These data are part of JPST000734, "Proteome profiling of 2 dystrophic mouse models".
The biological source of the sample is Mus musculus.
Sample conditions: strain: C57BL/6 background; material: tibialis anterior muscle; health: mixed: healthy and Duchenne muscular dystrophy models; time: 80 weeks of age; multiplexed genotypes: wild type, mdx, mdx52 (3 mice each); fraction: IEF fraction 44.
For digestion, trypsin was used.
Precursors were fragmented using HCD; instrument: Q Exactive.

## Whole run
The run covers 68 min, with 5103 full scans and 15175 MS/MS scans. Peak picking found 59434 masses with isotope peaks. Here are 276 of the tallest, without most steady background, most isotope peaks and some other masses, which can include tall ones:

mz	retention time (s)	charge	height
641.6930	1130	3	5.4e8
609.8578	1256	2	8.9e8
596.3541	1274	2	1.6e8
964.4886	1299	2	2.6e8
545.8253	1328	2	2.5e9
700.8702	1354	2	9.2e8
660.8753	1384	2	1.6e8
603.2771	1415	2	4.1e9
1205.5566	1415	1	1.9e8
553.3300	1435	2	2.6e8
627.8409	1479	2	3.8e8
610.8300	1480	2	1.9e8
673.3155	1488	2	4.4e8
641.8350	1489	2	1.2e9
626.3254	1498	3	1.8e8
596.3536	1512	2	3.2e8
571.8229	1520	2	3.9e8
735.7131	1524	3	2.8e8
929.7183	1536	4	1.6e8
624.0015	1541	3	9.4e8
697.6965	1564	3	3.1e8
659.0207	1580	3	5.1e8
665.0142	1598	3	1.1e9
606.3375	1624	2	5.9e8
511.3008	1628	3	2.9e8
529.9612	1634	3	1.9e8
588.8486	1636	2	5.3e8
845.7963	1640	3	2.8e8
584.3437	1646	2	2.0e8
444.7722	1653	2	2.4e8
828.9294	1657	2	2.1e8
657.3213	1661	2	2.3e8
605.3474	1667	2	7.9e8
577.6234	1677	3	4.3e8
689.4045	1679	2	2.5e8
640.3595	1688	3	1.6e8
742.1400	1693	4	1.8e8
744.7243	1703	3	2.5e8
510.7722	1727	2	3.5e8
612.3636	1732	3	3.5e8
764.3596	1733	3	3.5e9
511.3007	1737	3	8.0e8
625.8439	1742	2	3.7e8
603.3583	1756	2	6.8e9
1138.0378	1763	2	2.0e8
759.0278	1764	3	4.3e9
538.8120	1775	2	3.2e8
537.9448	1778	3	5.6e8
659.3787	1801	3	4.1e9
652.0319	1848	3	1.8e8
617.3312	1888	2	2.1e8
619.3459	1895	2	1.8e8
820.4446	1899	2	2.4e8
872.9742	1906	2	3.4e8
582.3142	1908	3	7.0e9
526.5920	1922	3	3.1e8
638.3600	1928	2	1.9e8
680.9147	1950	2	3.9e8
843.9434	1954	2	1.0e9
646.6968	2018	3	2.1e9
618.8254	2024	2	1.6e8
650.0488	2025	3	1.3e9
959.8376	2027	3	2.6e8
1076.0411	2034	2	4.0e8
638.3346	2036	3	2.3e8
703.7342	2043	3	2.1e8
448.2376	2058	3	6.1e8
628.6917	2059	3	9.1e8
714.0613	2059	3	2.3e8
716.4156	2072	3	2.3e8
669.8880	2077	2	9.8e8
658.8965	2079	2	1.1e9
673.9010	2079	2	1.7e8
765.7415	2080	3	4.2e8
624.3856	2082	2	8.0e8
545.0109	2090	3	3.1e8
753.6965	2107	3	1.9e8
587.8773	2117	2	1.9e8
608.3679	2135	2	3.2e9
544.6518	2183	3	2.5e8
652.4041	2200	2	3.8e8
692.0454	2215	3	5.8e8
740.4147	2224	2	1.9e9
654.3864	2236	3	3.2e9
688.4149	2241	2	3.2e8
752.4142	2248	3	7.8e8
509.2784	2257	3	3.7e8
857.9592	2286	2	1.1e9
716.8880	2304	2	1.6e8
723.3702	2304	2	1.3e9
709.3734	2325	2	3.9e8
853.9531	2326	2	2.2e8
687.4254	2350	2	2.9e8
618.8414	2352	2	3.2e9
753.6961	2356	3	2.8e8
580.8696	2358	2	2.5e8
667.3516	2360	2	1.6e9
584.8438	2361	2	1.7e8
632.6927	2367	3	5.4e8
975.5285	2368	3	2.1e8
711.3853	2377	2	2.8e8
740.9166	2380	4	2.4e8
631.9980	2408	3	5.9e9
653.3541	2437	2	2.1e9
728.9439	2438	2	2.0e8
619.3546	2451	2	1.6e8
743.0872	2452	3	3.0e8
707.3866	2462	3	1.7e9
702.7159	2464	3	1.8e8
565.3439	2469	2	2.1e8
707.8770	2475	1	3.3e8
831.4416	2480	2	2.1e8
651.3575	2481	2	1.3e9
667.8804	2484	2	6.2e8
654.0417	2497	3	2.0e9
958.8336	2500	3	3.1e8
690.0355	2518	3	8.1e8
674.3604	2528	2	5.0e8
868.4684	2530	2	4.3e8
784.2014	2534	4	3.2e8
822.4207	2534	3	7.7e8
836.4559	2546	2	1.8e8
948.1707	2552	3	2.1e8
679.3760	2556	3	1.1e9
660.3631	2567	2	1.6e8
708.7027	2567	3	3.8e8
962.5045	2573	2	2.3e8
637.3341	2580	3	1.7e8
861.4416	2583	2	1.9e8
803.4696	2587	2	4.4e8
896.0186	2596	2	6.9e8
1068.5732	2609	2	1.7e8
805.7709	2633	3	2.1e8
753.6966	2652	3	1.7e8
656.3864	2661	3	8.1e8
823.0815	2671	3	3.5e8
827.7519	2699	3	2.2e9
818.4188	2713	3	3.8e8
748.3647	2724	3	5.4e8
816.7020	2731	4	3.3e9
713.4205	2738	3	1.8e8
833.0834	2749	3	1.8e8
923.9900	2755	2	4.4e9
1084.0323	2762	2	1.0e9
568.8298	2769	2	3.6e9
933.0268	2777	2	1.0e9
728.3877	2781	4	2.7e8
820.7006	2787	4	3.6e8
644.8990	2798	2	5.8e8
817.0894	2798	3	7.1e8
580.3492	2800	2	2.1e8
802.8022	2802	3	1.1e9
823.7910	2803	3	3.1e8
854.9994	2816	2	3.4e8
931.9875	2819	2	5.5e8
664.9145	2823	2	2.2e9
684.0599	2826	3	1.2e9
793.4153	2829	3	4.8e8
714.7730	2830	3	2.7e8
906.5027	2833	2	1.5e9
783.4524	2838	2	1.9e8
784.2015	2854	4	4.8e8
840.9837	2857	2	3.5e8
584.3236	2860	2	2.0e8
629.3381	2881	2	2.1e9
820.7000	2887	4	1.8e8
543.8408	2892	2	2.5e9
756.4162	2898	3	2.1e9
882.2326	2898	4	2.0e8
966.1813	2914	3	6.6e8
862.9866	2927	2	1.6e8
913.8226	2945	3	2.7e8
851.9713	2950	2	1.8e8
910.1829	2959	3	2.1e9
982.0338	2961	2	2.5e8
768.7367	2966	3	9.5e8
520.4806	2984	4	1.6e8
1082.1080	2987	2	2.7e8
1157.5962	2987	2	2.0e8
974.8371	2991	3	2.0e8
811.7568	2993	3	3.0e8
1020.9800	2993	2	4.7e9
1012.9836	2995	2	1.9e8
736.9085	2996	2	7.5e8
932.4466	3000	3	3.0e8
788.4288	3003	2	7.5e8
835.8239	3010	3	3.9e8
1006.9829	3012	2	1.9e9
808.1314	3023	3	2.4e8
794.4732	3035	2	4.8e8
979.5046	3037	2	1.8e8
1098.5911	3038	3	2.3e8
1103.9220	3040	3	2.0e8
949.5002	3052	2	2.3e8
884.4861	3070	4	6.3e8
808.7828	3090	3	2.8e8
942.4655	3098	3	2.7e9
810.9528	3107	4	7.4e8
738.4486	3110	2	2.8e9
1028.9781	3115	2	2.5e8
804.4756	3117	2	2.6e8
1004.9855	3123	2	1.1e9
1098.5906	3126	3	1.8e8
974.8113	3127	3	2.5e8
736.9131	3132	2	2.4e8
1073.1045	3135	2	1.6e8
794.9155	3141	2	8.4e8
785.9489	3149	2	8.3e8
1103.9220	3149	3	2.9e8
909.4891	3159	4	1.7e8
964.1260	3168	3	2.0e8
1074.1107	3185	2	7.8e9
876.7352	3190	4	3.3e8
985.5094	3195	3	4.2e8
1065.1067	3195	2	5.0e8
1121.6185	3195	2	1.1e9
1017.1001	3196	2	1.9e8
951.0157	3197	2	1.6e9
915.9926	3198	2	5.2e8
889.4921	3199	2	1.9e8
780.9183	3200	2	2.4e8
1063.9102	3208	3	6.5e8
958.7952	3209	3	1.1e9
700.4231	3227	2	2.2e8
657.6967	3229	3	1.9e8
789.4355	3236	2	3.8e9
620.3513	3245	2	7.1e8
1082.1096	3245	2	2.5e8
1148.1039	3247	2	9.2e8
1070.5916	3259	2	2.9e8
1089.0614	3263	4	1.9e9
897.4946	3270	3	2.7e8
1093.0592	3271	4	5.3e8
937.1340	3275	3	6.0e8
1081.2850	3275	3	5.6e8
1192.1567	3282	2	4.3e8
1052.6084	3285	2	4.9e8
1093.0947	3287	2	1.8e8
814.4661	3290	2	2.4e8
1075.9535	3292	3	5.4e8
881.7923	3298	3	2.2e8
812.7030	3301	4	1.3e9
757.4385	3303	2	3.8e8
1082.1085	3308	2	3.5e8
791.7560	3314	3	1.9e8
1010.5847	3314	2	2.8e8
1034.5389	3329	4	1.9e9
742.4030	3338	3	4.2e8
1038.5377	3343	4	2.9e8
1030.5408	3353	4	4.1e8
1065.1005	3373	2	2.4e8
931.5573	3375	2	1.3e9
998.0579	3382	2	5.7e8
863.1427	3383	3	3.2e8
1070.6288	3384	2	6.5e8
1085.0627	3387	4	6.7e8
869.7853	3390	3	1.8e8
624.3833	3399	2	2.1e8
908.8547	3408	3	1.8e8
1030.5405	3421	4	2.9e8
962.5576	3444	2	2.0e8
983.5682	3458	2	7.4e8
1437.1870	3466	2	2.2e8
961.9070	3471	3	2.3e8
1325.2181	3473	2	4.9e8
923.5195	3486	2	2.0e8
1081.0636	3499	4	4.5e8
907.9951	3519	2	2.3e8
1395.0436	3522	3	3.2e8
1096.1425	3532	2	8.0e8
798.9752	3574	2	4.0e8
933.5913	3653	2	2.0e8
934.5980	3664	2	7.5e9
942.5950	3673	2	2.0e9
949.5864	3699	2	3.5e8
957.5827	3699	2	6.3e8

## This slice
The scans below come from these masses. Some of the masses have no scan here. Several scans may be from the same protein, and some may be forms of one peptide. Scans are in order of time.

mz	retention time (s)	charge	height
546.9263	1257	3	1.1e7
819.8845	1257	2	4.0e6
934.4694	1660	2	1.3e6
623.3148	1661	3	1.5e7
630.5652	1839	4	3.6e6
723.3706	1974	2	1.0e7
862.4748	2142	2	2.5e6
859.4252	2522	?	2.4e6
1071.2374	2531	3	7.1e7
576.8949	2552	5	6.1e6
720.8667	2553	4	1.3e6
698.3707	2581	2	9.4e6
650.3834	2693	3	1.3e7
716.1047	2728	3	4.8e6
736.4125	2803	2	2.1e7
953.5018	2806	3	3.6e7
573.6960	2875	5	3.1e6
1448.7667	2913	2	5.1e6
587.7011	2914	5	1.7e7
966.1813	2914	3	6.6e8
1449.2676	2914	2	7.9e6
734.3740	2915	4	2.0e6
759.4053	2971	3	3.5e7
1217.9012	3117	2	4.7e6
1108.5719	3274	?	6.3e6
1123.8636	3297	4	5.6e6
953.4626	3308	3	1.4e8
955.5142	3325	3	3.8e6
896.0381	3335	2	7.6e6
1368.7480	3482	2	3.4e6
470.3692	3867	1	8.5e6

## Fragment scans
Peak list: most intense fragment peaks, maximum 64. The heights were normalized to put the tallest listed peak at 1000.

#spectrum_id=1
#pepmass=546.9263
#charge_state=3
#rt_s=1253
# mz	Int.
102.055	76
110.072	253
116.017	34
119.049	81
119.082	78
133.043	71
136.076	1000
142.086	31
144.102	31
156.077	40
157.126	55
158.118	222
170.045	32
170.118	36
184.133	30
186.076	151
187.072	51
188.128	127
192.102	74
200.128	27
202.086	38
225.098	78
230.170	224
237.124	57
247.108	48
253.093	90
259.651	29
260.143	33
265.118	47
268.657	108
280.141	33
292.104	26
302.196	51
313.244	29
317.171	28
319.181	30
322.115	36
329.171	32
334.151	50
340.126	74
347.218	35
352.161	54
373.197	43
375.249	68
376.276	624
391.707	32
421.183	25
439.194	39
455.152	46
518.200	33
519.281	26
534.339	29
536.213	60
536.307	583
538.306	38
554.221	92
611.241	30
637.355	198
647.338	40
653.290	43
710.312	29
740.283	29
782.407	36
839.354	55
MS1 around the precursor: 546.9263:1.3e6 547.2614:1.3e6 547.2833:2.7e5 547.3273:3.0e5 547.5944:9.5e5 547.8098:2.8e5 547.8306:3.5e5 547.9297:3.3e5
Peaks accounted for: y1 +K(tmt) 376.28, y2 +C(cam) 536.31, y2++ 268.66, y3 +T 637.36, y3++ 319.18, b3 +VDH 352.16, b4 +S 439.19, b5 +D 554.22, b6 +V 653.29, b7 +G 710.31, b8 +E 839.35, y2-NH3 519.28, y2-NH3++ 260.14, y4-H2O 782.41, y4-H2O++ 391.71, b3-H2O 334.15, b4-H2O 421.18, b5-H2O 536.21, int GE 187.07, int HS 225.10, int YT-CO 237.12, int YT-H2O 247.11, int DH 253.09, int YT 265.12, int DHS-H2O 322.12, int DHS 340.13, int DHSD 455.15, E immonium 102.06, H immonium 110.07, C(cam) immonium 133.04, Y immonium 136.08, intact tag 230.17
Candidate sequences:
1) VDHSDVGEYTC(cam)K(tmt) (99%)

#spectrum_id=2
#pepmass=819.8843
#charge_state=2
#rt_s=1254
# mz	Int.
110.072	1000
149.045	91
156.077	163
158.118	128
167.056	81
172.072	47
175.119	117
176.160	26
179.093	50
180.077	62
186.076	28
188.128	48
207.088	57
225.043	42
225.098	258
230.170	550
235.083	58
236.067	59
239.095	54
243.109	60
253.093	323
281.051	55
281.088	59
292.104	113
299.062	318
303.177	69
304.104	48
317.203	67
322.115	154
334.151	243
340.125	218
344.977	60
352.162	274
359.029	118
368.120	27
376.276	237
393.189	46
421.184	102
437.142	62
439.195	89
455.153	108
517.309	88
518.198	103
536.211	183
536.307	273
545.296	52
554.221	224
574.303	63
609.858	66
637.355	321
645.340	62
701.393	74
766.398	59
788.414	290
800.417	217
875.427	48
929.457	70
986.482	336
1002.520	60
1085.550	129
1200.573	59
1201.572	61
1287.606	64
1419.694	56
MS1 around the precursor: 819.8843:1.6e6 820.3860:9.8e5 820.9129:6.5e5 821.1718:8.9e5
The same neutral mass as scan 1, at another charge and at about the same time. The peaks in common include scan 1's b3, b4, b5, y1, y2 and y3.
Peaks accounted for: y1 +K(tmt) 376.28, y2 +C(cam) 536.31, y3 +T 637.36, y4 +Y 800.42, y5 +E 929.46, y6 +G 986.48, y7 +V 1085.55, y8 +D 1200.57, y9 +S 1287.61, b3 +VDH 352.16, b4 +S 439.20, b5 +D 554.22, b3-H2O 334.15, b4-H2O 421.18, b5-H2O 536.21, int HS-H2O 207.09, int HS 225.10, int DH 253.09, int DHS-H2O 322.12, int DHS 340.13, int DHSD 455.15, H immonium 110.07, intact tag 230.17, y8 13C 1201.57
Candidate sequences:
1) VDHSDVGEYTC(cam)K(tmt) (99%)

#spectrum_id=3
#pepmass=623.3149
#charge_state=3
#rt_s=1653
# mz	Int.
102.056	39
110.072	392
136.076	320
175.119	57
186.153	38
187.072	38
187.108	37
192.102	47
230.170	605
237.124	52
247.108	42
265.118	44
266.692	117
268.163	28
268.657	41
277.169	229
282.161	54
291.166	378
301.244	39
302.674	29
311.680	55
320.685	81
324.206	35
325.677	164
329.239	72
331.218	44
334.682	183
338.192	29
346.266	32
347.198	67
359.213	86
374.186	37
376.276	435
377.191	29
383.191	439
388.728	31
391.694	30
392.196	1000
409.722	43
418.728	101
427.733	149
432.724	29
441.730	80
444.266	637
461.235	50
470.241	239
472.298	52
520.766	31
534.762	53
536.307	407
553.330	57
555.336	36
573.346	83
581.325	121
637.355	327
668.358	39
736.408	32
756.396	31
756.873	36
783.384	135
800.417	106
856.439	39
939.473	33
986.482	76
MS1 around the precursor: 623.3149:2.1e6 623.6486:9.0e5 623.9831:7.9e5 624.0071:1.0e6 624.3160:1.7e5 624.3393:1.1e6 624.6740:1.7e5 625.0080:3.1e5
Against scan 1, the neutral mass is about 229.17 Da heavier. The peaks in common include that scan's y1, y2, y2++ and y3. Shifted by that mass: that scan's b3 to 581.33, b4 to 668.36, b5 to 783.38, b7 to 939.47.
Peaks accounted for: y1 +K(tmt) 376.28, y2 +C(cam) 536.31, y2++ 268.66, y3 +T 637.36, y4 +Y 800.42, y6 +GE 986.48, b1 +(tmt)-V 329.24, b2 +D 444.27, b3 +H 581.33, b3++ 291.17, b4 +S 668.36, b4++ 334.68, b5 +D 783.38, b5++ 392.20, b6++ +V 441.73, b7 +G 939.47, b7++ 470.24, b8++ +E 534.76, b3-H2O++ 282.16, b4-H2O++ 325.68, b5-H2O++ 383.19, b6-H2O++ 432.72, b7-H2O++ 461.24, a1 301.24, a3 553.33, int GE 187.07, int YT-CO 237.12, int YT-H2O 247.11, int YT 265.12, E immonium 102.06, H immonium 110.07, Y immonium 136.08, intact tag 230.17
Candidate sequences:
1) (tmt)-VDHSDVGEYTC(cam)K(tmt) (99%)

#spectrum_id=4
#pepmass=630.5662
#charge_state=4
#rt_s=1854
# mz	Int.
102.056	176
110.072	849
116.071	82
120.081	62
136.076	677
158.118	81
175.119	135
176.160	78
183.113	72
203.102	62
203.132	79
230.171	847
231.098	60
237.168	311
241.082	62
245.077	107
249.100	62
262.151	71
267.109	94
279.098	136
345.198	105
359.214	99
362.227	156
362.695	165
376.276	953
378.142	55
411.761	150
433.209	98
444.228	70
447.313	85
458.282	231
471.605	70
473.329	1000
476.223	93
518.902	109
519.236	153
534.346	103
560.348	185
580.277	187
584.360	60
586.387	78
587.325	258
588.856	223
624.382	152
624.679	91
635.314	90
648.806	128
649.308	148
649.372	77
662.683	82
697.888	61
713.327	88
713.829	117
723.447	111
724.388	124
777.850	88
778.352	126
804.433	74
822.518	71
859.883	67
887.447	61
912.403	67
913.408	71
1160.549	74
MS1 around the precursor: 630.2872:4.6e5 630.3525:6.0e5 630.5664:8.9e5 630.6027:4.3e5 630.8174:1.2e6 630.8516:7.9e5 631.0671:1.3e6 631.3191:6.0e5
Peaks accounted for: y1 +K(tmt) 376.28, y2 +P 473.33, y2++ 237.17, b1 +(tmt)-E 359.21, b2 +V 458.28, b3 +E 587.33, b4 +H 724.39, b4++ 362.70, b5 +Y 887.45, b5++ 444.23, b7++ +E(me)E 580.28, b8++ +H 648.81, b9++ +E 713.33, b10++ +E 777.85, b10+++ 518.90, y3-H2O 584.36, int TE-CO 203.10, int TE 231.10, int EH-H2O 249.10, int EH 267.11, E immonium 102.06, H immonium 110.07, Y immonium 136.08, intact tag 230.17, b10+++ 13C 519.24, b8++ 13C 649.31, b9++ 13C 713.83, b10++ 13C 778.35
Candidate sequences:
1) (tmt)-EVEHYE(me)EHEEYVTEPK(tmt) (45%)
2) (tmt)-EVEHYEE(me)HEEYVTEPK(tmt) (45%)
Too few site-determining ions to place the modification firmly.

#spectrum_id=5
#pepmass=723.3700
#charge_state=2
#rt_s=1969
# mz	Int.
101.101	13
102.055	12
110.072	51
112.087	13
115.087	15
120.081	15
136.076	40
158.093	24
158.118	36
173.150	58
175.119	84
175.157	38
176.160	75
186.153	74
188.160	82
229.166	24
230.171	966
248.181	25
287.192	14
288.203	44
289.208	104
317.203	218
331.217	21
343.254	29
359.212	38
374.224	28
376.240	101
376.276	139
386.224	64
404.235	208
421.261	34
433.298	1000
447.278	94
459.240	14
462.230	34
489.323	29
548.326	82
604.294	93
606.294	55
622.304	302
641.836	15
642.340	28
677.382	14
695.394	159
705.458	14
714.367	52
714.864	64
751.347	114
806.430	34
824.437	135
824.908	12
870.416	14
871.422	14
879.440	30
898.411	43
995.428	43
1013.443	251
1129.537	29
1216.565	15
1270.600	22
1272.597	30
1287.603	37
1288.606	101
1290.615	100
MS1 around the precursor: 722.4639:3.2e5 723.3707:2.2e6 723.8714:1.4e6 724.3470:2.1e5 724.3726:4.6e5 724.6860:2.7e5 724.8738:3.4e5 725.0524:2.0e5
Peaks accounted for: y1 +K(tmt) 376.28, y2 +G 433.30, y3 +D 548.33, y4 +F 695.39, y5 +E 824.44, y7 +SW(diox) 1129.54, b1 +(tmt)-S 317.20, b2 +S 404.24, b3 +W(diox) 622.30, b4 +E 751.35, b5 +F 898.41, b6 +D 1013.44, y4-H2O 677.38, y5-H2O 806.43, b2-H2O 386.22, b3-H2O 604.29, b6-H2O 995.43, a1 289.21, a2 376.24, a5 870.42, precursor-H2O++ 714.37, E immonium 102.06, F immonium 120.08, intact tag 230.17, precursor-H2O++ 13C 714.86, a5 13C 871.42
Candidate sequences:
1) (tmt)-SSW(diox)EFDGK(tmt) (90%)

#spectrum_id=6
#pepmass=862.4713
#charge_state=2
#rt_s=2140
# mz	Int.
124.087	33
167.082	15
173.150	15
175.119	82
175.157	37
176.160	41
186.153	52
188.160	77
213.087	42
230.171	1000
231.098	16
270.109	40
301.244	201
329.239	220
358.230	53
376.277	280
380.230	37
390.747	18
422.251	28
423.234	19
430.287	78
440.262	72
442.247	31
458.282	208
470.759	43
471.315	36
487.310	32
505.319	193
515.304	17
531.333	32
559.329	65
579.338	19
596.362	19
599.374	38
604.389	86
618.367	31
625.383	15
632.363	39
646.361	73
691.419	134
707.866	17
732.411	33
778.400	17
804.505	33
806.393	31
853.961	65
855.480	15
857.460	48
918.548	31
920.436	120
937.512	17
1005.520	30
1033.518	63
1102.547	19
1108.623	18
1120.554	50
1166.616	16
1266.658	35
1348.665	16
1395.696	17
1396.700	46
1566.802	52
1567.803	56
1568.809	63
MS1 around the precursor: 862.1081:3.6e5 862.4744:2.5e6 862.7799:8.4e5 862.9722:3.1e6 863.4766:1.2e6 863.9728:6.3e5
Peaks accounted for: y1 +K(tmt) 376.28, y2 +E 505.32, y3 +V 604.39, y4 +S 691.42, y5 +L 804.51, y6 +N 918.55, y9 +TSC(cam) 1266.66, y10 +E 1395.70, b1 +(tmt)-V 329.24, b2 +E 458.28, b3 +T 559.33, b4 +S 646.36, b5 +C(cam) 806.39, b6 +N 920.44, b7 +L 1033.52, b8 +S 1120.55, b10 +VE 1348.67, y2-H2O 487.31, b8-H2O 1102.55, a1 301.24, a2 430.29, a3 531.33, a4 618.37, a5 778.40, a7 1005.52, precursor-NH3++ 853.96, int ET-H2O 213.09, int ET 231.10, intact tag 230.17
Candidate sequences:
1) (tmt)-VETSC(cam)NLSVEK(tmt) (99%)

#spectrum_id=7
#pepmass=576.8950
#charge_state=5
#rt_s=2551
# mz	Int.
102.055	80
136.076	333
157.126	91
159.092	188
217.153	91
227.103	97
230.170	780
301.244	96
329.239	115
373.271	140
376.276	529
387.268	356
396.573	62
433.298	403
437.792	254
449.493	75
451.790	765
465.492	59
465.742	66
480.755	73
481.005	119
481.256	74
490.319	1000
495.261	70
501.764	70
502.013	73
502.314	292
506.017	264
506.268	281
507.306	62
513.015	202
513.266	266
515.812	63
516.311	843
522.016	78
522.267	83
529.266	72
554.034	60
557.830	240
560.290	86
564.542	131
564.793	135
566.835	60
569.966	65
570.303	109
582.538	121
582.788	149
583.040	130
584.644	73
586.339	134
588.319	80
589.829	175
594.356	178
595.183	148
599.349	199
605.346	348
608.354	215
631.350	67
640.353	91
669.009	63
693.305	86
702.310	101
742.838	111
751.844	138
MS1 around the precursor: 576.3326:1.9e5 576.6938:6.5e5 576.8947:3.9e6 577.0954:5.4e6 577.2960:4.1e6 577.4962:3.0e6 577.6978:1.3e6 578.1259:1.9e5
Peaks accounted for: y1 +K(tmt) 376.28, y2 +G 433.30, y2++ 217.15, y3 +G 490.32, y4 +D 605.35, y10++ 702.31, y11++ +V 751.84, b1 +(tmt)-V 329.24, b3++ +SK(tmt) 387.27, b4++ +E 451.79, b5++ +E 516.31, b6++ +M(ox) 589.83, b7++ +T 640.35, y4-NH3 588.32, y10-H2O++ 693.31, y11-H2O++ 742.84, b5-H2O++ 507.31, b7-H2O++ 631.35, a1 301.24, E immonium 102.06, Y immonium 136.08, W immonium 159.09, intact tag 230.17
Candidate sequences:
1) (tmt)-VSK(tmt)EEM(ox)TVVWNAPEYDGGK(tmt), carrying a calcium ion in place of two protons (+37.947 Da) at an undetermined site (90%)

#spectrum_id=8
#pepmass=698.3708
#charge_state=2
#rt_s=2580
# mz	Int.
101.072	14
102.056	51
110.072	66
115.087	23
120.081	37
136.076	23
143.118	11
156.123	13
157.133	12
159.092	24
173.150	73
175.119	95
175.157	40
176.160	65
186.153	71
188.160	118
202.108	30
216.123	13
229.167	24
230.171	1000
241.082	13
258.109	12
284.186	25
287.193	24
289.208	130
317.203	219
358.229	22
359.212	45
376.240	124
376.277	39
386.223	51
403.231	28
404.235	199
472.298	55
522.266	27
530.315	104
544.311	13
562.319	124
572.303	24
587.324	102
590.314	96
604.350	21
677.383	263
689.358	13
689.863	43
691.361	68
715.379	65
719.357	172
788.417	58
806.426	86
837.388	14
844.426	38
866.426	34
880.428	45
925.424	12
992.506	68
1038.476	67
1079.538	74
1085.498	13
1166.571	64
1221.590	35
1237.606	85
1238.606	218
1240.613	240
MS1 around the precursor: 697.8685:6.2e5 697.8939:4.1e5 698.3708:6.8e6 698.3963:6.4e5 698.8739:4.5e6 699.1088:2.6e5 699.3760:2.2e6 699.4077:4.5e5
Against scan 5, the neutral mass is about 50.00 Da lighter. The peaks in common include that scan's b1, b2 and y1. Moved by the same mass: scan 5's y7 to 1079.54.
Peaks accounted for: y1 +K(tmt) 376.28, y3 +D(-h2o)G 530.32, y4 +F 677.38, y5 +E 806.43, y6 +W 992.51, y7 +S 1079.54, b1 +(tmt)-S 317.20, b2 +S 404.24, b3 +W 590.31, b4 +E 719.36, b5 +F 866.43, y5-H2O 788.42, b2-H2O 386.22, b3-H2O 572.30, a1 289.21, a2 376.24, a3 562.32, a4 691.36, precursor-NH3++ 689.86, E immonium 102.06, F immonium 120.08, W immonium 159.09, intact tag 230.17
Candidate sequences:
1) (tmt)-SSWEFD(-h2o)GK(tmt) (90%)

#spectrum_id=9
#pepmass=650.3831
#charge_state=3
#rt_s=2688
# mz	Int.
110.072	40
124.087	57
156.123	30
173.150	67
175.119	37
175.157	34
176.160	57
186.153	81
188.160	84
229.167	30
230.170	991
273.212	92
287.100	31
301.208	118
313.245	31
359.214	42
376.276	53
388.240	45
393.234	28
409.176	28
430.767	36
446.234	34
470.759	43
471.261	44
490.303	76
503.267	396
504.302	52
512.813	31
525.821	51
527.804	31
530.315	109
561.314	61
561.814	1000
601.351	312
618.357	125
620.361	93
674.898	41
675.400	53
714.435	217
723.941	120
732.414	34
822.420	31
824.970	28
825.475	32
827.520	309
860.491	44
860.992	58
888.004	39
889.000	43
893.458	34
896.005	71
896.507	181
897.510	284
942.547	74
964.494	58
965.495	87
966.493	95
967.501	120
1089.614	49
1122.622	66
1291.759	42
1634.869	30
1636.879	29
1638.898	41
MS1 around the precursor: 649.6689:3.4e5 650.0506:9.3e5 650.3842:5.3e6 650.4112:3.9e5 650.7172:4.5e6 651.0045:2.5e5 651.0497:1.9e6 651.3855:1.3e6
Peaks accounted for: y1 +K(tmt) 376.28, y3 +D(-h2o)G 530.32, y4 +A 601.35, y5 +I 714.44, y6 +I 827.52, y7 +D 942.55, y8 +F 1089.61, y9++ +K(tmt) 723.94, y11++ +SD 824.97, b1 +(tmt)-A 301.21, b2 +S 388.24, b3 +D 503.27, b4++ +K(tmt) 430.77, b5++ +F 504.30, b6 +D 1122.62, b6++ 561.81, b7++ +I 618.36, b8++ +I 674.90, a1 273.21, int DK(tmt)F 620.36, intact tag 230.17, b8++ 13C 675.40, y11++ 13C 825.48
Candidate sequences:
1) (tmt)-ASDK(tmt)FDIIAD(-h2o)GK(tmt) (90%)

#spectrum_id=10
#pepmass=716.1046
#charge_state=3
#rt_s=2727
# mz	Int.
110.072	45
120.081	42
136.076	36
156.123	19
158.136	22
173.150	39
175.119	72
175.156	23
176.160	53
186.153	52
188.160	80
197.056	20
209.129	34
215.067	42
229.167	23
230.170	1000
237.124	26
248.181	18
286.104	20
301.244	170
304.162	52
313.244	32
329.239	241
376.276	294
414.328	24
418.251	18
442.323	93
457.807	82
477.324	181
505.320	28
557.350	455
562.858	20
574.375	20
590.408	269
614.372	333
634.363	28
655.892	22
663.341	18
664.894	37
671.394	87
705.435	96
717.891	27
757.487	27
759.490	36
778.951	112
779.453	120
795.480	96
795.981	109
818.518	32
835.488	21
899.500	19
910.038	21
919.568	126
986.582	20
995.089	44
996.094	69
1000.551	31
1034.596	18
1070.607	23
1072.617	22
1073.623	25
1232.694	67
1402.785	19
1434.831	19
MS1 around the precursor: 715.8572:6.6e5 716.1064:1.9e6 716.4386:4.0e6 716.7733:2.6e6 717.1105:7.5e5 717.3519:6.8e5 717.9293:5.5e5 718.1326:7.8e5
Peaks accounted for: y1 +K(tmt) 376.28, y2 +T 477.32, y3 +I 590.41, y4 +N(deam) 705.44, y5 +L 818.52, y6 +T 919.57, y7 +D 1034.60, y9 +PT 1232.69, y10++ +K(tmt) 795.48, b1 +(tmt)-V 329.24, b2 +I 442.32, b3 +D 557.35, b4++ +K(tmt) 457.81, b7++ +PTD 614.37, b8++ +T 664.89, b10++ +LN(deam) 778.95, b11++ +I 835.49, b8-H2O++ 655.89, a1 301.24, a2 414.33, int DK(tmt)PT 671.39, intact tag 230.17, b10++ 13C 779.45, y10++ 13C 795.98
Candidate sequences:
1) (tmt)-VIDK(tmt)PTDTLN(deam)ITK(tmt) (99%)

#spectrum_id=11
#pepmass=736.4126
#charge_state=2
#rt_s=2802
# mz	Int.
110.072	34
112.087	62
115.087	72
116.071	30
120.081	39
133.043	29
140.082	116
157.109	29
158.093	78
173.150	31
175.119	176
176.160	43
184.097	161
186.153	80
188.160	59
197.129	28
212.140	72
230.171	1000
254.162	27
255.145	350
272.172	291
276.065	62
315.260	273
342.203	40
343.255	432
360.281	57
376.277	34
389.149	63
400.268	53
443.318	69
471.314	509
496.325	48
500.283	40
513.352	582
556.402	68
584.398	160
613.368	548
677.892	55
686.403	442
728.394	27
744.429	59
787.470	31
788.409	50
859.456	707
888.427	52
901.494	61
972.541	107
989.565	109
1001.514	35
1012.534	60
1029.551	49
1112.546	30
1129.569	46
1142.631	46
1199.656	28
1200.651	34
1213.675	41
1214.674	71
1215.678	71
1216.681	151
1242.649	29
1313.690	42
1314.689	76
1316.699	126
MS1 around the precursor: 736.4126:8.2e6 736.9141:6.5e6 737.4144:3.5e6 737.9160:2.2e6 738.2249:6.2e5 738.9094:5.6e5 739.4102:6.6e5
Peaks accounted for: y1 +R 175.12, y2 +P 272.17, y3 +K(succ) 500.28, y4 +I 613.37, y5 +D 728.39, y6 +C(cam) 888.43, y7 +I 1001.51, y8 +Q 1129.57, b1 +(tmt)-L 343.26, b2 +Q 471.31, b3 +I 584.40, b4 +C(cam) 744.43, b5 +D 859.46, b6 +I 972.54, b7 +K(succ) 1200.65, y1-H2O 157.11, y1-NH3 158.09, y2-H2O 254.16, y2-NH3 255.15, y8-NH3 1112.55, a1 315.26, a2 443.32, a3 556.40, int C(cam)D 276.07, int IK(succ) 342.20, int IC(cam)D 389.15, R-NH3 immonium 112.09, C(cam) immonium 133.04, intact tag 230.17
Candidate sequences:
1) (tmt)-LQIC(cam)DIK(succ)PR (90%)

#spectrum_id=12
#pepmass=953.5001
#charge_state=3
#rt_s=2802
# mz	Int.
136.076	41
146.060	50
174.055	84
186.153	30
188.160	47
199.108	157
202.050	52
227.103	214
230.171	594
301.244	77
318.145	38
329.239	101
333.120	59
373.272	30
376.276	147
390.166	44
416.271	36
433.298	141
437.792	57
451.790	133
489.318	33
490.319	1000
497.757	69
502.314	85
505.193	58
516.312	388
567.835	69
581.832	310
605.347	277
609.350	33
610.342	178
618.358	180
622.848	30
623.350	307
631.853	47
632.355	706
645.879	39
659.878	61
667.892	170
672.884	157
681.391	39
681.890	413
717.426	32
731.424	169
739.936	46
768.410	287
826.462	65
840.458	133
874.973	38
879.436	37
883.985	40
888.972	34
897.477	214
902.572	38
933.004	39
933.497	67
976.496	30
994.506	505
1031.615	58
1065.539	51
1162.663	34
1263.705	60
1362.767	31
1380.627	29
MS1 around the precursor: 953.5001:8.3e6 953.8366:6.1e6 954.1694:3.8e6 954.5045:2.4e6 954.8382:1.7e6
Compared with scan 7, the neutral mass is about 21.96 Da lighter. Shared peaks include scan 7's b1, b4++, b5++, y1, y2, y3 and y4.
Peaks accounted for: y1 +K(tmt) 376.28, y2 +G 433.30, y3 +G 490.32, y4 +D 605.35, y5 +Y 768.41, y7 +PE 994.51, y7++ 497.76, y8 +A 1065.54, b1 +(tmt)-V 329.24, b2 +S 416.27, b4 +K(tmt)E 902.57, b4++ 451.79, b5 +E 1031.62, b5++ 516.31, b6 +M 1162.66, b6++ 581.83, b7 +T 1263.71, b7++ 632.36, b8 +V 1362.77, b8++ 681.89, b9++ +V 731.42, b10++ +W(diox) 840.46, b11++ +N 897.48, b12++ +A 933.00, y6-H2O 879.44, y7-H2O 976.50, y10-NH3 1380.63, b7-H2O++ 623.35, b8-H2O++ 672.88, b11-NH3++ 888.97, a1 301.24, int PE-CO 199.11, int PE 227.10, int VW(diox) 318.15, int W(diox)N 333.12, int PEY 390.17, int PEYD 505.19, Y immonium 136.08, intact tag 230.17, b12++ 13C 933.50
Candidate sequences:
1) (tmt)-VSK(tmt)EEMTVVW(diox)NAPEYDGGK(tmt) (90%)

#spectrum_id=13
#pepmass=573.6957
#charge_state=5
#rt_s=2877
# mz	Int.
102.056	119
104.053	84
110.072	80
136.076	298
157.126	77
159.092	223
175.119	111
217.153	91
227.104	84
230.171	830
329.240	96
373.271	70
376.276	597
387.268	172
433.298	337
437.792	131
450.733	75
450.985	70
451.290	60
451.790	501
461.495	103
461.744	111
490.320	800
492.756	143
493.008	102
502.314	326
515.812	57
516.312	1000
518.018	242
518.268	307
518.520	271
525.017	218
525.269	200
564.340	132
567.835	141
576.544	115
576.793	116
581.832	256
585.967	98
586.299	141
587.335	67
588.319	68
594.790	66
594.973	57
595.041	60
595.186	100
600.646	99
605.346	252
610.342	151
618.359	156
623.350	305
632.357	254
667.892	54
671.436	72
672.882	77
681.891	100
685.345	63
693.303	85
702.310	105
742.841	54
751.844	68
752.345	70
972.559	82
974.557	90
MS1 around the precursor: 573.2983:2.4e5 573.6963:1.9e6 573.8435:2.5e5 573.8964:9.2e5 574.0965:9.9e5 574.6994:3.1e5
Relative to scan 7, this peptide measures about 16.00 Da lighter. Shared peaks include scan 7's b5++, y1, y2, y2++, y3, y4, y10++ and y11++. Moved by the same mass, divided by the ion's charge: scan 7's b6++ to 581.83, b7++ to 632.36.
Peaks accounted for: y1 +K(tmt) 376.28, y2 +G 433.30, y2++ 217.15, y3 +G 490.32, y4 +D 605.35, y10++ 702.31, y11++ +V 751.84, b1 +(tmt)-V 329.24, b3++ +SK(tmt) 387.27, b4++ +E 451.79, b5++ +E 516.31, b6++ +M 581.83, b7++ +T 632.36, b8++ +V 681.89, y4-H2O 587.34, y4-NH3 588.32, y10-H2O++ 693.30, y11-H2O++ 742.84, b7-H2O++ 623.35, b8-H2O++ 672.88, E immonium 102.06, M immonium 104.05, Y immonium 136.08, W immonium 159.09, intact tag 230.17, y11++ 13C 752.35
Candidate sequences:
1) (tmt)-VSK(tmt)EEMTVVWNAPEYDGGK(tmt), carrying a calcium ion in place of two protons (+37.947 Da) at an undetermined site (90%)

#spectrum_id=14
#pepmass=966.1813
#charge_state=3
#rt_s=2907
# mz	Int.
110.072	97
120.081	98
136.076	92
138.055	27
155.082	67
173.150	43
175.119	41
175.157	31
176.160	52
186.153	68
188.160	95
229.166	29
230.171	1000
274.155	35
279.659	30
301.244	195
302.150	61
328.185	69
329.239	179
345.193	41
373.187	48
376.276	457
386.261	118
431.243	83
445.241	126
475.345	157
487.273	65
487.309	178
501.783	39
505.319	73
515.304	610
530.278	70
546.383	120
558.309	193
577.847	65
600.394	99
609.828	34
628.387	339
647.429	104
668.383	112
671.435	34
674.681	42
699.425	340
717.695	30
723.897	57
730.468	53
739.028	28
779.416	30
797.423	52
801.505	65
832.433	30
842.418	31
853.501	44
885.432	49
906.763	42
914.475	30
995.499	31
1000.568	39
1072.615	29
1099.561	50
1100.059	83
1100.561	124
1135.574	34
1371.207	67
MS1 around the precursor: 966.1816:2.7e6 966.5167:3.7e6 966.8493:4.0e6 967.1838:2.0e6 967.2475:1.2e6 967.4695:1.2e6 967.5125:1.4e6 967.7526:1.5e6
Peaks accounted for: y1 +K(tmt) 376.28, y2 +E 505.32, y3 +Y 668.38, y4 +E 797.42, y5++ +K(tmt) 577.85, y7++ +YE 723.90, y14++ 1099.56, b1 +(tmt)-V 329.24, b2 +G 386.26, b3 +E 515.30, b4 +I 628.39, b5 +A 699.43, b7 +PG 853.50, b8 +F 1000.57, y4-H2O 779.42, a1 301.24, a3 487.31, a4 600.39, a5 671.44, int PG 155.08, int PGF 302.15, int APGF 373.19, F immonium 120.08, Y immonium 136.08, intact tag 230.17, y14++ 13C 1100.06, y14++ 13C2 1100.56
Candidate sequences:
1) (tmt)-VGEIAPGFAYSEYEK(tmt)EYEK(tmt) (99%)

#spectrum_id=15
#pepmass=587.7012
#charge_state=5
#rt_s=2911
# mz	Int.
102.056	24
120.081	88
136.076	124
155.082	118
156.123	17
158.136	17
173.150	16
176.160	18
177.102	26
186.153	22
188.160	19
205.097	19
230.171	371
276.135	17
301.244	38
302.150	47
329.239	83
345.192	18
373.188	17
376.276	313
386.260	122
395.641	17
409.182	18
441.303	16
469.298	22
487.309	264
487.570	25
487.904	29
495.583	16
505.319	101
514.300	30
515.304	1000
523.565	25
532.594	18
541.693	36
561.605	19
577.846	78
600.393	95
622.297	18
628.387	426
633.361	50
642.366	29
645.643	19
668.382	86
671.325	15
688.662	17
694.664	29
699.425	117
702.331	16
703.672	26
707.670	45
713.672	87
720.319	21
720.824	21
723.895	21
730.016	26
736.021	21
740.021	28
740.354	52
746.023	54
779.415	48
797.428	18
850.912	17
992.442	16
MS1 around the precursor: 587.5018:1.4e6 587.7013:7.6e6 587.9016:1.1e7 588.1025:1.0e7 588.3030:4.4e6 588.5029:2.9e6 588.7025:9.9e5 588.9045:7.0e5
Against scan 14, this peptide measures about 37.95 Da heavier. Shared peaks include scan 14's b4, b5, y1, y2, y3, y4, y5++ and y7++.
Peaks accounted for: y1 +K(tmt) 376.28, y2 +E 505.32, y3 +Y 668.38, y4 +E 797.43, y5++ +K(tmt) 577.85, y6++ +E 642.37, y7++ +Y 723.90, y9++ +SE(ca) 850.91, y11+++ +AY 645.64, y12+++ +F 694.66, y13+++ +G 713.67, y14+++ +P 746.02, b1 +(tmt)-V 329.24, b2 +G 386.26, b3 +E 515.30, b4 +I 628.39, b5 +A 699.43, y4-H2O 779.42, y6-H2O++ 633.36, a1 301.24, a3 487.31, a4 600.39, int PG 155.08, int GF-CO 177.10, int GF 205.10, int GFA 276.14, int PGF 302.15, int APGF 373.19, E immonium 102.06, F immonium 120.08, Y immonium 136.08, intact tag 230.17
Candidate sequences:
1) (tmt)-VGEIAPGFAYSEYEK(tmt)EYEK(tmt) plus a calcium ion in place of two protons (+37.947 Da), site not determined (90%)

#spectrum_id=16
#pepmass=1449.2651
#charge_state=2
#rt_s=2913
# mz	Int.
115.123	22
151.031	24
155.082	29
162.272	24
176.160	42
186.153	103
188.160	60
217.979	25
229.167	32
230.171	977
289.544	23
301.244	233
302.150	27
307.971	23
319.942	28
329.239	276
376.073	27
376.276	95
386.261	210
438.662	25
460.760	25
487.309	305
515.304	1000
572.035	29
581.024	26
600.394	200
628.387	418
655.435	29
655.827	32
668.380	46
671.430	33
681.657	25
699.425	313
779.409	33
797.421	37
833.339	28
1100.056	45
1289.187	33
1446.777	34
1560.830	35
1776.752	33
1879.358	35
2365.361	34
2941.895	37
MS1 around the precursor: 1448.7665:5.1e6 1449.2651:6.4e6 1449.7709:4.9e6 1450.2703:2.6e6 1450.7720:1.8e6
Peaks accounted for: y1 +K(tmt) 376.28, y3 +YE 668.38, y4 +E 797.42, y7 +YEK(tmt) 1446.78, b1 +(tmt)-V 329.24, b2 +G 386.26, b3 +E 515.30, b4 +I 628.39, b5 +A 699.43, y4-H2O 779.41, a1 301.24, a3 487.31, a4 600.39, a5 671.43, int PG 155.08, int PGF 302.15, intact tag 230.17
Candidate sequences:
1) (tmt)-VGEIAPGFAYSEYEK(tmt)EYEK(tmt) as its M+1 isotope (99%)

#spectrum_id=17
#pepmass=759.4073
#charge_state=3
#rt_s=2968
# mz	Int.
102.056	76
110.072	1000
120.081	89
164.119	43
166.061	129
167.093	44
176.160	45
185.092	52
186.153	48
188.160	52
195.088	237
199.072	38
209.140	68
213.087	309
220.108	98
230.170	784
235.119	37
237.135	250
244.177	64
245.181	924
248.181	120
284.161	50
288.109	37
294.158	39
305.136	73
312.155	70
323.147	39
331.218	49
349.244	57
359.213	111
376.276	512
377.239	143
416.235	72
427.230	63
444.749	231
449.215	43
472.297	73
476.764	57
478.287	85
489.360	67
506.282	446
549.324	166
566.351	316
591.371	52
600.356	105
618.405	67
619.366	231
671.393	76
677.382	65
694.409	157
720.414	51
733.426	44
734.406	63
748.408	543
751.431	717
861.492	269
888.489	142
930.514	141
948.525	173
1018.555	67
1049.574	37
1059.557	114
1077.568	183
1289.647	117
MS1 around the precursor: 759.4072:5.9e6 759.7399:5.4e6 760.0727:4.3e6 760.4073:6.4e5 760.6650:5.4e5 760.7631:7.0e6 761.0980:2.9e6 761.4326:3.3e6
Peaks accounted for: y1 +K(tmt) 376.28, y2 +W(kyn) 566.35, y3 +Q 694.41, y4 +G 751.43, y5 +H 888.49, y5++ 444.75, b1 +(tmt)-F 377.24, b2 +E 506.28, b3 +I 619.37, b4 +E 748.41, b5 +L 861.49, b6 +S 948.53, b7 +E 1077.57, b9 +PD 1289.65, y2-NH3 549.32, y3-NH3 677.38, y4-NH3 734.41, b6-H2O 930.51, b7-H2O 1059.56, a1 349.24, a2 478.29, a3 591.37, a4 720.41, a7 1049.57, int HG-CO 167.09, int PD-CO 185.09, int HG 195.09, int VH-CO 209.14, int PD 213.09, int VH 237.14, int VHG 294.16, int PDV 312.16, int HGQ 323.15, int PDVH 449.22, E immonium 102.06, H immonium 110.07, F immonium 120.08, intact tag 230.17
Candidate sequences:
1) (tmt)-FEIELSEPDVHGQW(kyn)K(tmt) (90%)

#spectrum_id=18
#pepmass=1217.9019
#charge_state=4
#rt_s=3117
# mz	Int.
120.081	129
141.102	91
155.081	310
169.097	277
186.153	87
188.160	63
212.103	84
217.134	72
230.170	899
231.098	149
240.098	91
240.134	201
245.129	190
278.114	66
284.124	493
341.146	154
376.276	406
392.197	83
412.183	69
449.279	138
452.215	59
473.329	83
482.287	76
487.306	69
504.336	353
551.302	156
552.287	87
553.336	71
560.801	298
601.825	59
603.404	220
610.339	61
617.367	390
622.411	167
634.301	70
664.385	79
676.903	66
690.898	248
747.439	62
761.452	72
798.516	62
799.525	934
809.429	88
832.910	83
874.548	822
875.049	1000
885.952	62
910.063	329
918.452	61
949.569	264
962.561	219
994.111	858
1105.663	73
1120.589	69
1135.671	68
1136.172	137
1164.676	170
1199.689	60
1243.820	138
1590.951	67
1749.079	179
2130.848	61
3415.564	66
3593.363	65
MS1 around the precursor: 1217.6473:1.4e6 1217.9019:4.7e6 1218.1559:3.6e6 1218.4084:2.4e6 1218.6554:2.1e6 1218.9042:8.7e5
Peaks accounted for: y1 +K(tmt) 376.28, y2 +Q 504.34, y3 +V 603.40, y5 +PV 799.53, y7 +SK(tmt) 1243.82, y7++ 622.41, y11++ 874.55, y12++ +A 910.06, y14++ +PA 994.11, y17++ +PGE 1135.67, y19++ +AG 1199.69, b4 761.45, y2-NH3 487.31, b7-H2O++ 551.30, int GPG 212.10, int PAA 240.13, int PGE 284.12, int GPGE 341.15, int PFF 392.20, int PGEPA 452.22, int PFFISK(tmt) 949.57, F immonium 120.08, intact tag 230.17, y11++ 13C 875.05, y17++ 13C 1136.17
Candidate sequences:
1) (tmt)-RFVESRDVVM(ox)TDTSITEEQ(deam)AGPGEPAAPFFISK(tmt)PVVQK(tmt) as its M+1 isotope (55%)
2) (tmt)-RFVESRDVVM(ox)TDTSITEEQAGPGEPAAPFFISK(tmt)PVVQK(tmt) as its M+2 isotope (30%)
3) something unlisted (15%)
Either deamidation, or the instrument picked a heavier isotope.

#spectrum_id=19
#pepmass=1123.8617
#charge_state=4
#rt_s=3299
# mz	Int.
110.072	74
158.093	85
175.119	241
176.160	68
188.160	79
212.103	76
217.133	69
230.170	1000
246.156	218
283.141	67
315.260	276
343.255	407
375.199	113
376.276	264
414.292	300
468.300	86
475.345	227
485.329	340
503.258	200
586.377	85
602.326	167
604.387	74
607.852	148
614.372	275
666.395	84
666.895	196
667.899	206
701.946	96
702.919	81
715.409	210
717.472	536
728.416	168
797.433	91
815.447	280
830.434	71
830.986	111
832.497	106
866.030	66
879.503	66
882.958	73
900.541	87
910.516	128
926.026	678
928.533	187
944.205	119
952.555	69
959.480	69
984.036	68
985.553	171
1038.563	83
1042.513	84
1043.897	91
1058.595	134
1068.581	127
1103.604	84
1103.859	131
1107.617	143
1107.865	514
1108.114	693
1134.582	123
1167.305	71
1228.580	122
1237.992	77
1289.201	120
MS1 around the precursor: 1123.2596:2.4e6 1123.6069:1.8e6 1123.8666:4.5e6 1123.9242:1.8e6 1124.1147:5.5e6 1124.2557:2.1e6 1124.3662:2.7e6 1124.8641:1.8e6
Peaks accounted for: y1 +K(tmt) 376.28, y2 +V 475.35, y3 +E 604.39, y4 +L 717.47, y5 +D 832.50, y7 +PE 1058.60, y8++ +R 607.85, y14++ 926.03, y22+++ 910.52, y23+++ +T 944.21, b1 +(tmt)-I 343.26, b2 +A 414.29, b3 +A 485.33, b4 +E 614.37, b5 +N 728.42, b6 +S 815.45, b7 +I 928.53, b8 +G 985.55, y3-H2O 586.38, b6-H2O 797.43, a1 315.26, a7 900.54, precursor-CH4SO++++ 1107.62, int PN 212.10, int PNA 283.14, intact tag 230.17, precursor-CH4SO++++ 13C 1107.87, precursor-CH4SO++++ 13C2 1108.11
Candidate sequences:
1) (tmt)-IAAENSIGM(ox)GPFVETPNALVIRDPITVPERPEDLEVK(tmt) as its M+1 isotope (60%)
2) (tmt)-IAAENSIGM(ox)GPFVETPN(deam)ALVIRDPITVPERPEDLEVK(tmt) (15%)
3) something unlisted (25%)
Either deamidation, or the instrument picked a heavier isotope.

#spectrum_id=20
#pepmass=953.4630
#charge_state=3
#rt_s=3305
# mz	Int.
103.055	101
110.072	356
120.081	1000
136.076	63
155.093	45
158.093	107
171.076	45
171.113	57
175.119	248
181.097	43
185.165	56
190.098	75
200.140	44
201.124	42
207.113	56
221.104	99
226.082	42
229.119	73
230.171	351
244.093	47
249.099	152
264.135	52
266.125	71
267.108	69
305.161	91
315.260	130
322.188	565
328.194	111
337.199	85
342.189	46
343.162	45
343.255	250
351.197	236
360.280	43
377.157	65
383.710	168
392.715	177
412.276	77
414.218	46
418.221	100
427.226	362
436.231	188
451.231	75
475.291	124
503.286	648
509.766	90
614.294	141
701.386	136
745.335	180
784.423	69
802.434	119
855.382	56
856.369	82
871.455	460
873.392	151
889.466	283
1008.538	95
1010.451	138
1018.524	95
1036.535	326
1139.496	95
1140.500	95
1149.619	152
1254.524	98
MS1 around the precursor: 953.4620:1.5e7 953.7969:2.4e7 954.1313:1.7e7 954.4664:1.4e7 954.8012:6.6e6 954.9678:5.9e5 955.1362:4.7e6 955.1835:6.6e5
Peaks accounted for: y1 +R 175.12, y2 +F 322.19, y3 +E 451.23, y4 +Y 614.29, y5 +M 745.34, y6 +Q 873.39, y7 +H 1010.45, y8 +E 1139.50, y9 +D 1254.52, y13++ 855.38, b1 +(tmt)-L 343.26, b2 +C(cam) 503.29, b4 +PT 701.39, b5 +T 802.43, b6 +S 889.47, b7 +F 1036.54, b8 +L 1149.62, y1-NH3 158.09, y2-NH3 305.16, y6-NH3 856.37, b5-H2O 784.42, b6-H2O 871.46, b7-H2O 1018.52, a1 315.26, a2 475.29, a7 1008.54, int VE-CO 201.12, int EN-H2O 226.08, int VE 229.12, int EN 244.09, int EH-H2O 249.10, int HQ 266.13, int EH 267.11, int VEN 343.16, H immonium 110.07, F immonium 120.08, Y immonium 136.08, intact tag 230.17, y8 13C 1140.50
Candidate sequences:
1) (tmt)-LC(cam)PTTSFLVENLDEHQMYEFR (99%)

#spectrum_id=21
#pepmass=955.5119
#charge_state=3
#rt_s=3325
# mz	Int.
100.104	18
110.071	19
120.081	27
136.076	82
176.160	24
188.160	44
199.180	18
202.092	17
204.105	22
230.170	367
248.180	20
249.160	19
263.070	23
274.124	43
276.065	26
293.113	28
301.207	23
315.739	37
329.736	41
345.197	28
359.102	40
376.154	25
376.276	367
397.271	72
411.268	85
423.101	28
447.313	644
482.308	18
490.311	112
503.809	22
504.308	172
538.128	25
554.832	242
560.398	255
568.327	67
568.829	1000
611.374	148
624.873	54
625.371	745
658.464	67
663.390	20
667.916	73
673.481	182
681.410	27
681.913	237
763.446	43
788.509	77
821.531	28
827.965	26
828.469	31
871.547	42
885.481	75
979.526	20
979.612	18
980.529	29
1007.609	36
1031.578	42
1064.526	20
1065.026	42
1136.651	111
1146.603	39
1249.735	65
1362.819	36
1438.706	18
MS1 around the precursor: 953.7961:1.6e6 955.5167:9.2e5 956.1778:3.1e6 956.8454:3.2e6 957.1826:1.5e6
Peaks accounted for: y1 +K(tmt) 376.28, y2 +A 447.31, y3 +I 560.40, y4 +L 673.48, y5 +D 788.51, b1 +(tmt)-A 301.21, b2 +K(tmt) 658.46, b2++ 329.74, b3 +Y 821.53, b3++ 411.27, b4 +W 1007.61, b4++ 504.31, b5 +E 1136.65, b5++ 568.83, b6 +L 1249.74, b6++ 625.37, b7 +I 1362.82, b7++ 681.91, b8++ +Y 763.45, b9++ +E 827.97, b10++ +D 885.48, y6-CH4SO 871.55, y7-CH4SO 1031.58, y8-CH4SO 1146.60, y10-CH4SO 1438.71, a4 979.61, int M(ox)D 263.07, int DC(cam) 276.07, int YE 293.11, int M(ox)DL 376.15, int DC(cam)M(ox) 423.10, int DC(cam)M(ox)D 538.13, Y immonium 136.08, intact tag 230.17, b9++ 13C 828.47
Candidate sequences:
1) (tmt)-AK(tmt)YWELIYEDC(cam)M(ox)DLIAK(tmt) (99%)

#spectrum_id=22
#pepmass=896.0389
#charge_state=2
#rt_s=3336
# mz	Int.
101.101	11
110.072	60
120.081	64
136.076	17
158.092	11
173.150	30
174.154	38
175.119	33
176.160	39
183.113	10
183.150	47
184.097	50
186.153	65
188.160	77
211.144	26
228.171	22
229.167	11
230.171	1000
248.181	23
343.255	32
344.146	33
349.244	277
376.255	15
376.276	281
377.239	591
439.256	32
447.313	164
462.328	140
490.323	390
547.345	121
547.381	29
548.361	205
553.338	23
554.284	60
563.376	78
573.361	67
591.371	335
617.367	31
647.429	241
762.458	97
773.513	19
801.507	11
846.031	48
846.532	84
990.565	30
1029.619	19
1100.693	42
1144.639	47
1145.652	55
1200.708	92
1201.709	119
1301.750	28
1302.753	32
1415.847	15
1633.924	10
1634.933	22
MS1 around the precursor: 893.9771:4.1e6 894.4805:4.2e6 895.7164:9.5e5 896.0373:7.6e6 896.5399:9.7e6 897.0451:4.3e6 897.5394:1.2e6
Peaks accounted for: y1 +K(tmt) 376.28, y2 +A 447.31, y3 +T 548.36, y4 +V 647.43, y5 +D 762.46, y6 +K(succ) 990.57, y8 +PL 1200.71, y9 +T 1301.75, b1 +(tmt)-F 377.24, b2 +L 490.32, b3 +T 591.37, b5 +PL 801.51, b6 +K(succ) 1029.62, b7 +D 1144.64, b3-H2O 573.36, a1 349.24, a2 462.33, a3 563.38, a5 773.51, int PL-CO 183.15, int PL 211.14, int K(succ)D 344.15, int PLK(succ) 439.26, int PLK(succ)D 554.28, F immonium 120.08, intact tag 230.17, b7 13C 1145.65, y8 13C 1201.71, y9 13C 1302.75
Candidate sequences:
1) (tmt)-FLTPLK(succ)DVTAK(tmt) (90%)

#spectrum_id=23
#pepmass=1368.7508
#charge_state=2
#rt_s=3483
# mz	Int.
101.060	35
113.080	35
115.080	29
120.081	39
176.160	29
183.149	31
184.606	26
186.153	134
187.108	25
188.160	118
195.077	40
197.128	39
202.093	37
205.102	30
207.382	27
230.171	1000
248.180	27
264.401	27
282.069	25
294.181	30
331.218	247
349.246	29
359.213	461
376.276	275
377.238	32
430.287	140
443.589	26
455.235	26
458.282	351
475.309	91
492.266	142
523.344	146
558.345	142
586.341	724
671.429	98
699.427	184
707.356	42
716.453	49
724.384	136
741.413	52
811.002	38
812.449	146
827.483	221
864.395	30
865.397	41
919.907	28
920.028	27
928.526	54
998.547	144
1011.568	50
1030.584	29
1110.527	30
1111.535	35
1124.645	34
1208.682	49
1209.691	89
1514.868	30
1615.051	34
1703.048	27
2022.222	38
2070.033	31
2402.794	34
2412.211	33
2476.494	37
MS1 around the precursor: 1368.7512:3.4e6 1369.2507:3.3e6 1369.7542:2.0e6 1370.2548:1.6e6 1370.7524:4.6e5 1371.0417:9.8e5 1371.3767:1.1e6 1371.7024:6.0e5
Peaks accounted for: y1 +K(tmt) 376.28, y2 +F 523.34, y3 +W(diox) 741.41, y4 +A 812.45, y6 +SV 998.55, y8 +PI 1208.68, b1 +(tmt)-E 359.21, b2 +V 458.28, b3 +Q 586.34, b4 +L 699.43, b5 +Q 827.48, b6 +T 928.53, y3-NH3 724.38, b7-H2O 1011.57, b8-H2O 1124.65, a1 331.22, a2 430.29, a3 558.35, a4 671.43, int SV 187.11, F immonium 120.08, intact tag 230.17
Candidate sequences:
1) (tmt)-EVQLQTTIEGAEPISVAW(diox)FK(tmt) (90%)

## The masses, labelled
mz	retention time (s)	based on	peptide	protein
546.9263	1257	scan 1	VDHSDVGEYTC(cam)K(tmt)	Ttn
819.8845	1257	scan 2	VDHSDVGEYTC(cam)K(tmt)	Ttn
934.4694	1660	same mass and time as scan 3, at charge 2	(tmt)-VDHSDVGEYTC(cam)K(tmt)	Ttn
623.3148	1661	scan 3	(tmt)-VDHSDVGEYTC(cam)K(tmt)	Ttn
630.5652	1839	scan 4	(tmt)-EVEHYE(me)EHEEYVTEPK(tmt) (site uncertain)	Ttn
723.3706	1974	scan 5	(tmt)-SSW(diox)EFDGK(tmt)	Ttn
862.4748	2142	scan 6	(tmt)-VETSC(cam)NLSVEK(tmt)	Ttn
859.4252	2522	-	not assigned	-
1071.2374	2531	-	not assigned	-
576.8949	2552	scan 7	(tmt)-VSK(tmt)EEM(ox)TVVWNAPEYDGGK(tmt) and a calcium ion in place of two protons (+37.947 Da), position not fixed by the fragments	Ttn
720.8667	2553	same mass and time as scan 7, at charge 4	(tmt)-VSK(tmt)EEM(ox)TVVWNAPEYDGGK(tmt) and a calcium ion in place of two protons (+37.947 Da), position not fixed by the fragments	Ttn
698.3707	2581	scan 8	(tmt)-SSWEFD(-h2o)GK(tmt)	Ttn
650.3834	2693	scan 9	(tmt)-ASDK(tmt)FDIIAD(-h2o)GK(tmt)	Ttn
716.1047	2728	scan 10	(tmt)-VIDK(tmt)PTDTLN(deam)ITK(tmt)	Ttn
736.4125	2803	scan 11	(tmt)-LQIC(cam)DIK(succ)PR	Ttn
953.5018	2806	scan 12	(tmt)-VSK(tmt)EEMTVVW(diox)NAPEYDGGK(tmt)	Ttn
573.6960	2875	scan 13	(tmt)-VSK(tmt)EEMTVVWNAPEYDGGK(tmt) with a calcium ion in place of two protons (+37.947 Da); the site is not settled	Ttn
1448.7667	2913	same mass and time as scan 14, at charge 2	(tmt)-VGEIAPGFAYSEYEK(tmt)EYEK(tmt)	Ttn
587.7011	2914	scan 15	(tmt)-VGEIAPGFAYSEYEK(tmt)EYEK(tmt) + a calcium ion in place of two protons (+37.947 Da) (site open)	Ttn
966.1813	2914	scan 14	(tmt)-VGEIAPGFAYSEYEK(tmt)EYEK(tmt)	Ttn
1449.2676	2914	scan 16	(tmt)-VGEIAPGFAYSEYEK(tmt)EYEK(tmt) as its M+1 isotope	Ttn
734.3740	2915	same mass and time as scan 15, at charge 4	(tmt)-VGEIAPGFAYSEYEK(tmt)EYEK(tmt) plus a calcium ion in place of two protons (+37.947 Da), site not determined	Ttn
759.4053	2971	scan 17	(tmt)-FEIELSEPDVHGQW(kyn)K(tmt)	Ttn
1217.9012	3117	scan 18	(tmt)-RFVESRDVVM(ox)TDTSITEEQ(deam)AGPGEPAAPFFISK(tmt)PVVQK(tmt) as its M+1 isotope (uncertain)	Ttn
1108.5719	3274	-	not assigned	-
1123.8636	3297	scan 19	(tmt)-IAAENSIGM(ox)GPFVETPNALVIRDPITVPERPEDLEVK(tmt) as its M+1 isotope (uncertain)	Ttn, if the peptide is right
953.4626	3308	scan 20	(tmt)-LC(cam)PTTSFLVENLDEHQMYEFR	Ttn
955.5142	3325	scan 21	(tmt)-AK(tmt)YWELIYEDC(cam)M(ox)DLIAK(tmt)	Cs
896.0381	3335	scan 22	(tmt)-FLTPLK(succ)DVTAK(tmt)	Ttn
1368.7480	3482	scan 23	(tmt)-EVQLQTTIEGAEPISVAW(diox)FK(tmt)	Ttn
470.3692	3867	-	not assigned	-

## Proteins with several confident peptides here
- Scans 1, 2, 3, 4, 5, 6, 7, 8, 9, 10, 11, 12, 13, 14, 15, 16, 17, 18, 20, 22 and 23: 14 peptides of Titin (Ttn, A2ASS6). These scans cover residues 1057-1094, 1204-1222, 2528-2538, 7970-7981, 8396-8415, 10649-10664, 13315-13326, 13559-13573, 13720-13730, 14757-14765, 17137-17157, 17227-17239, 17631-17638 and 20196-20214 of its 35213 residues. Scan 19 may belong here too.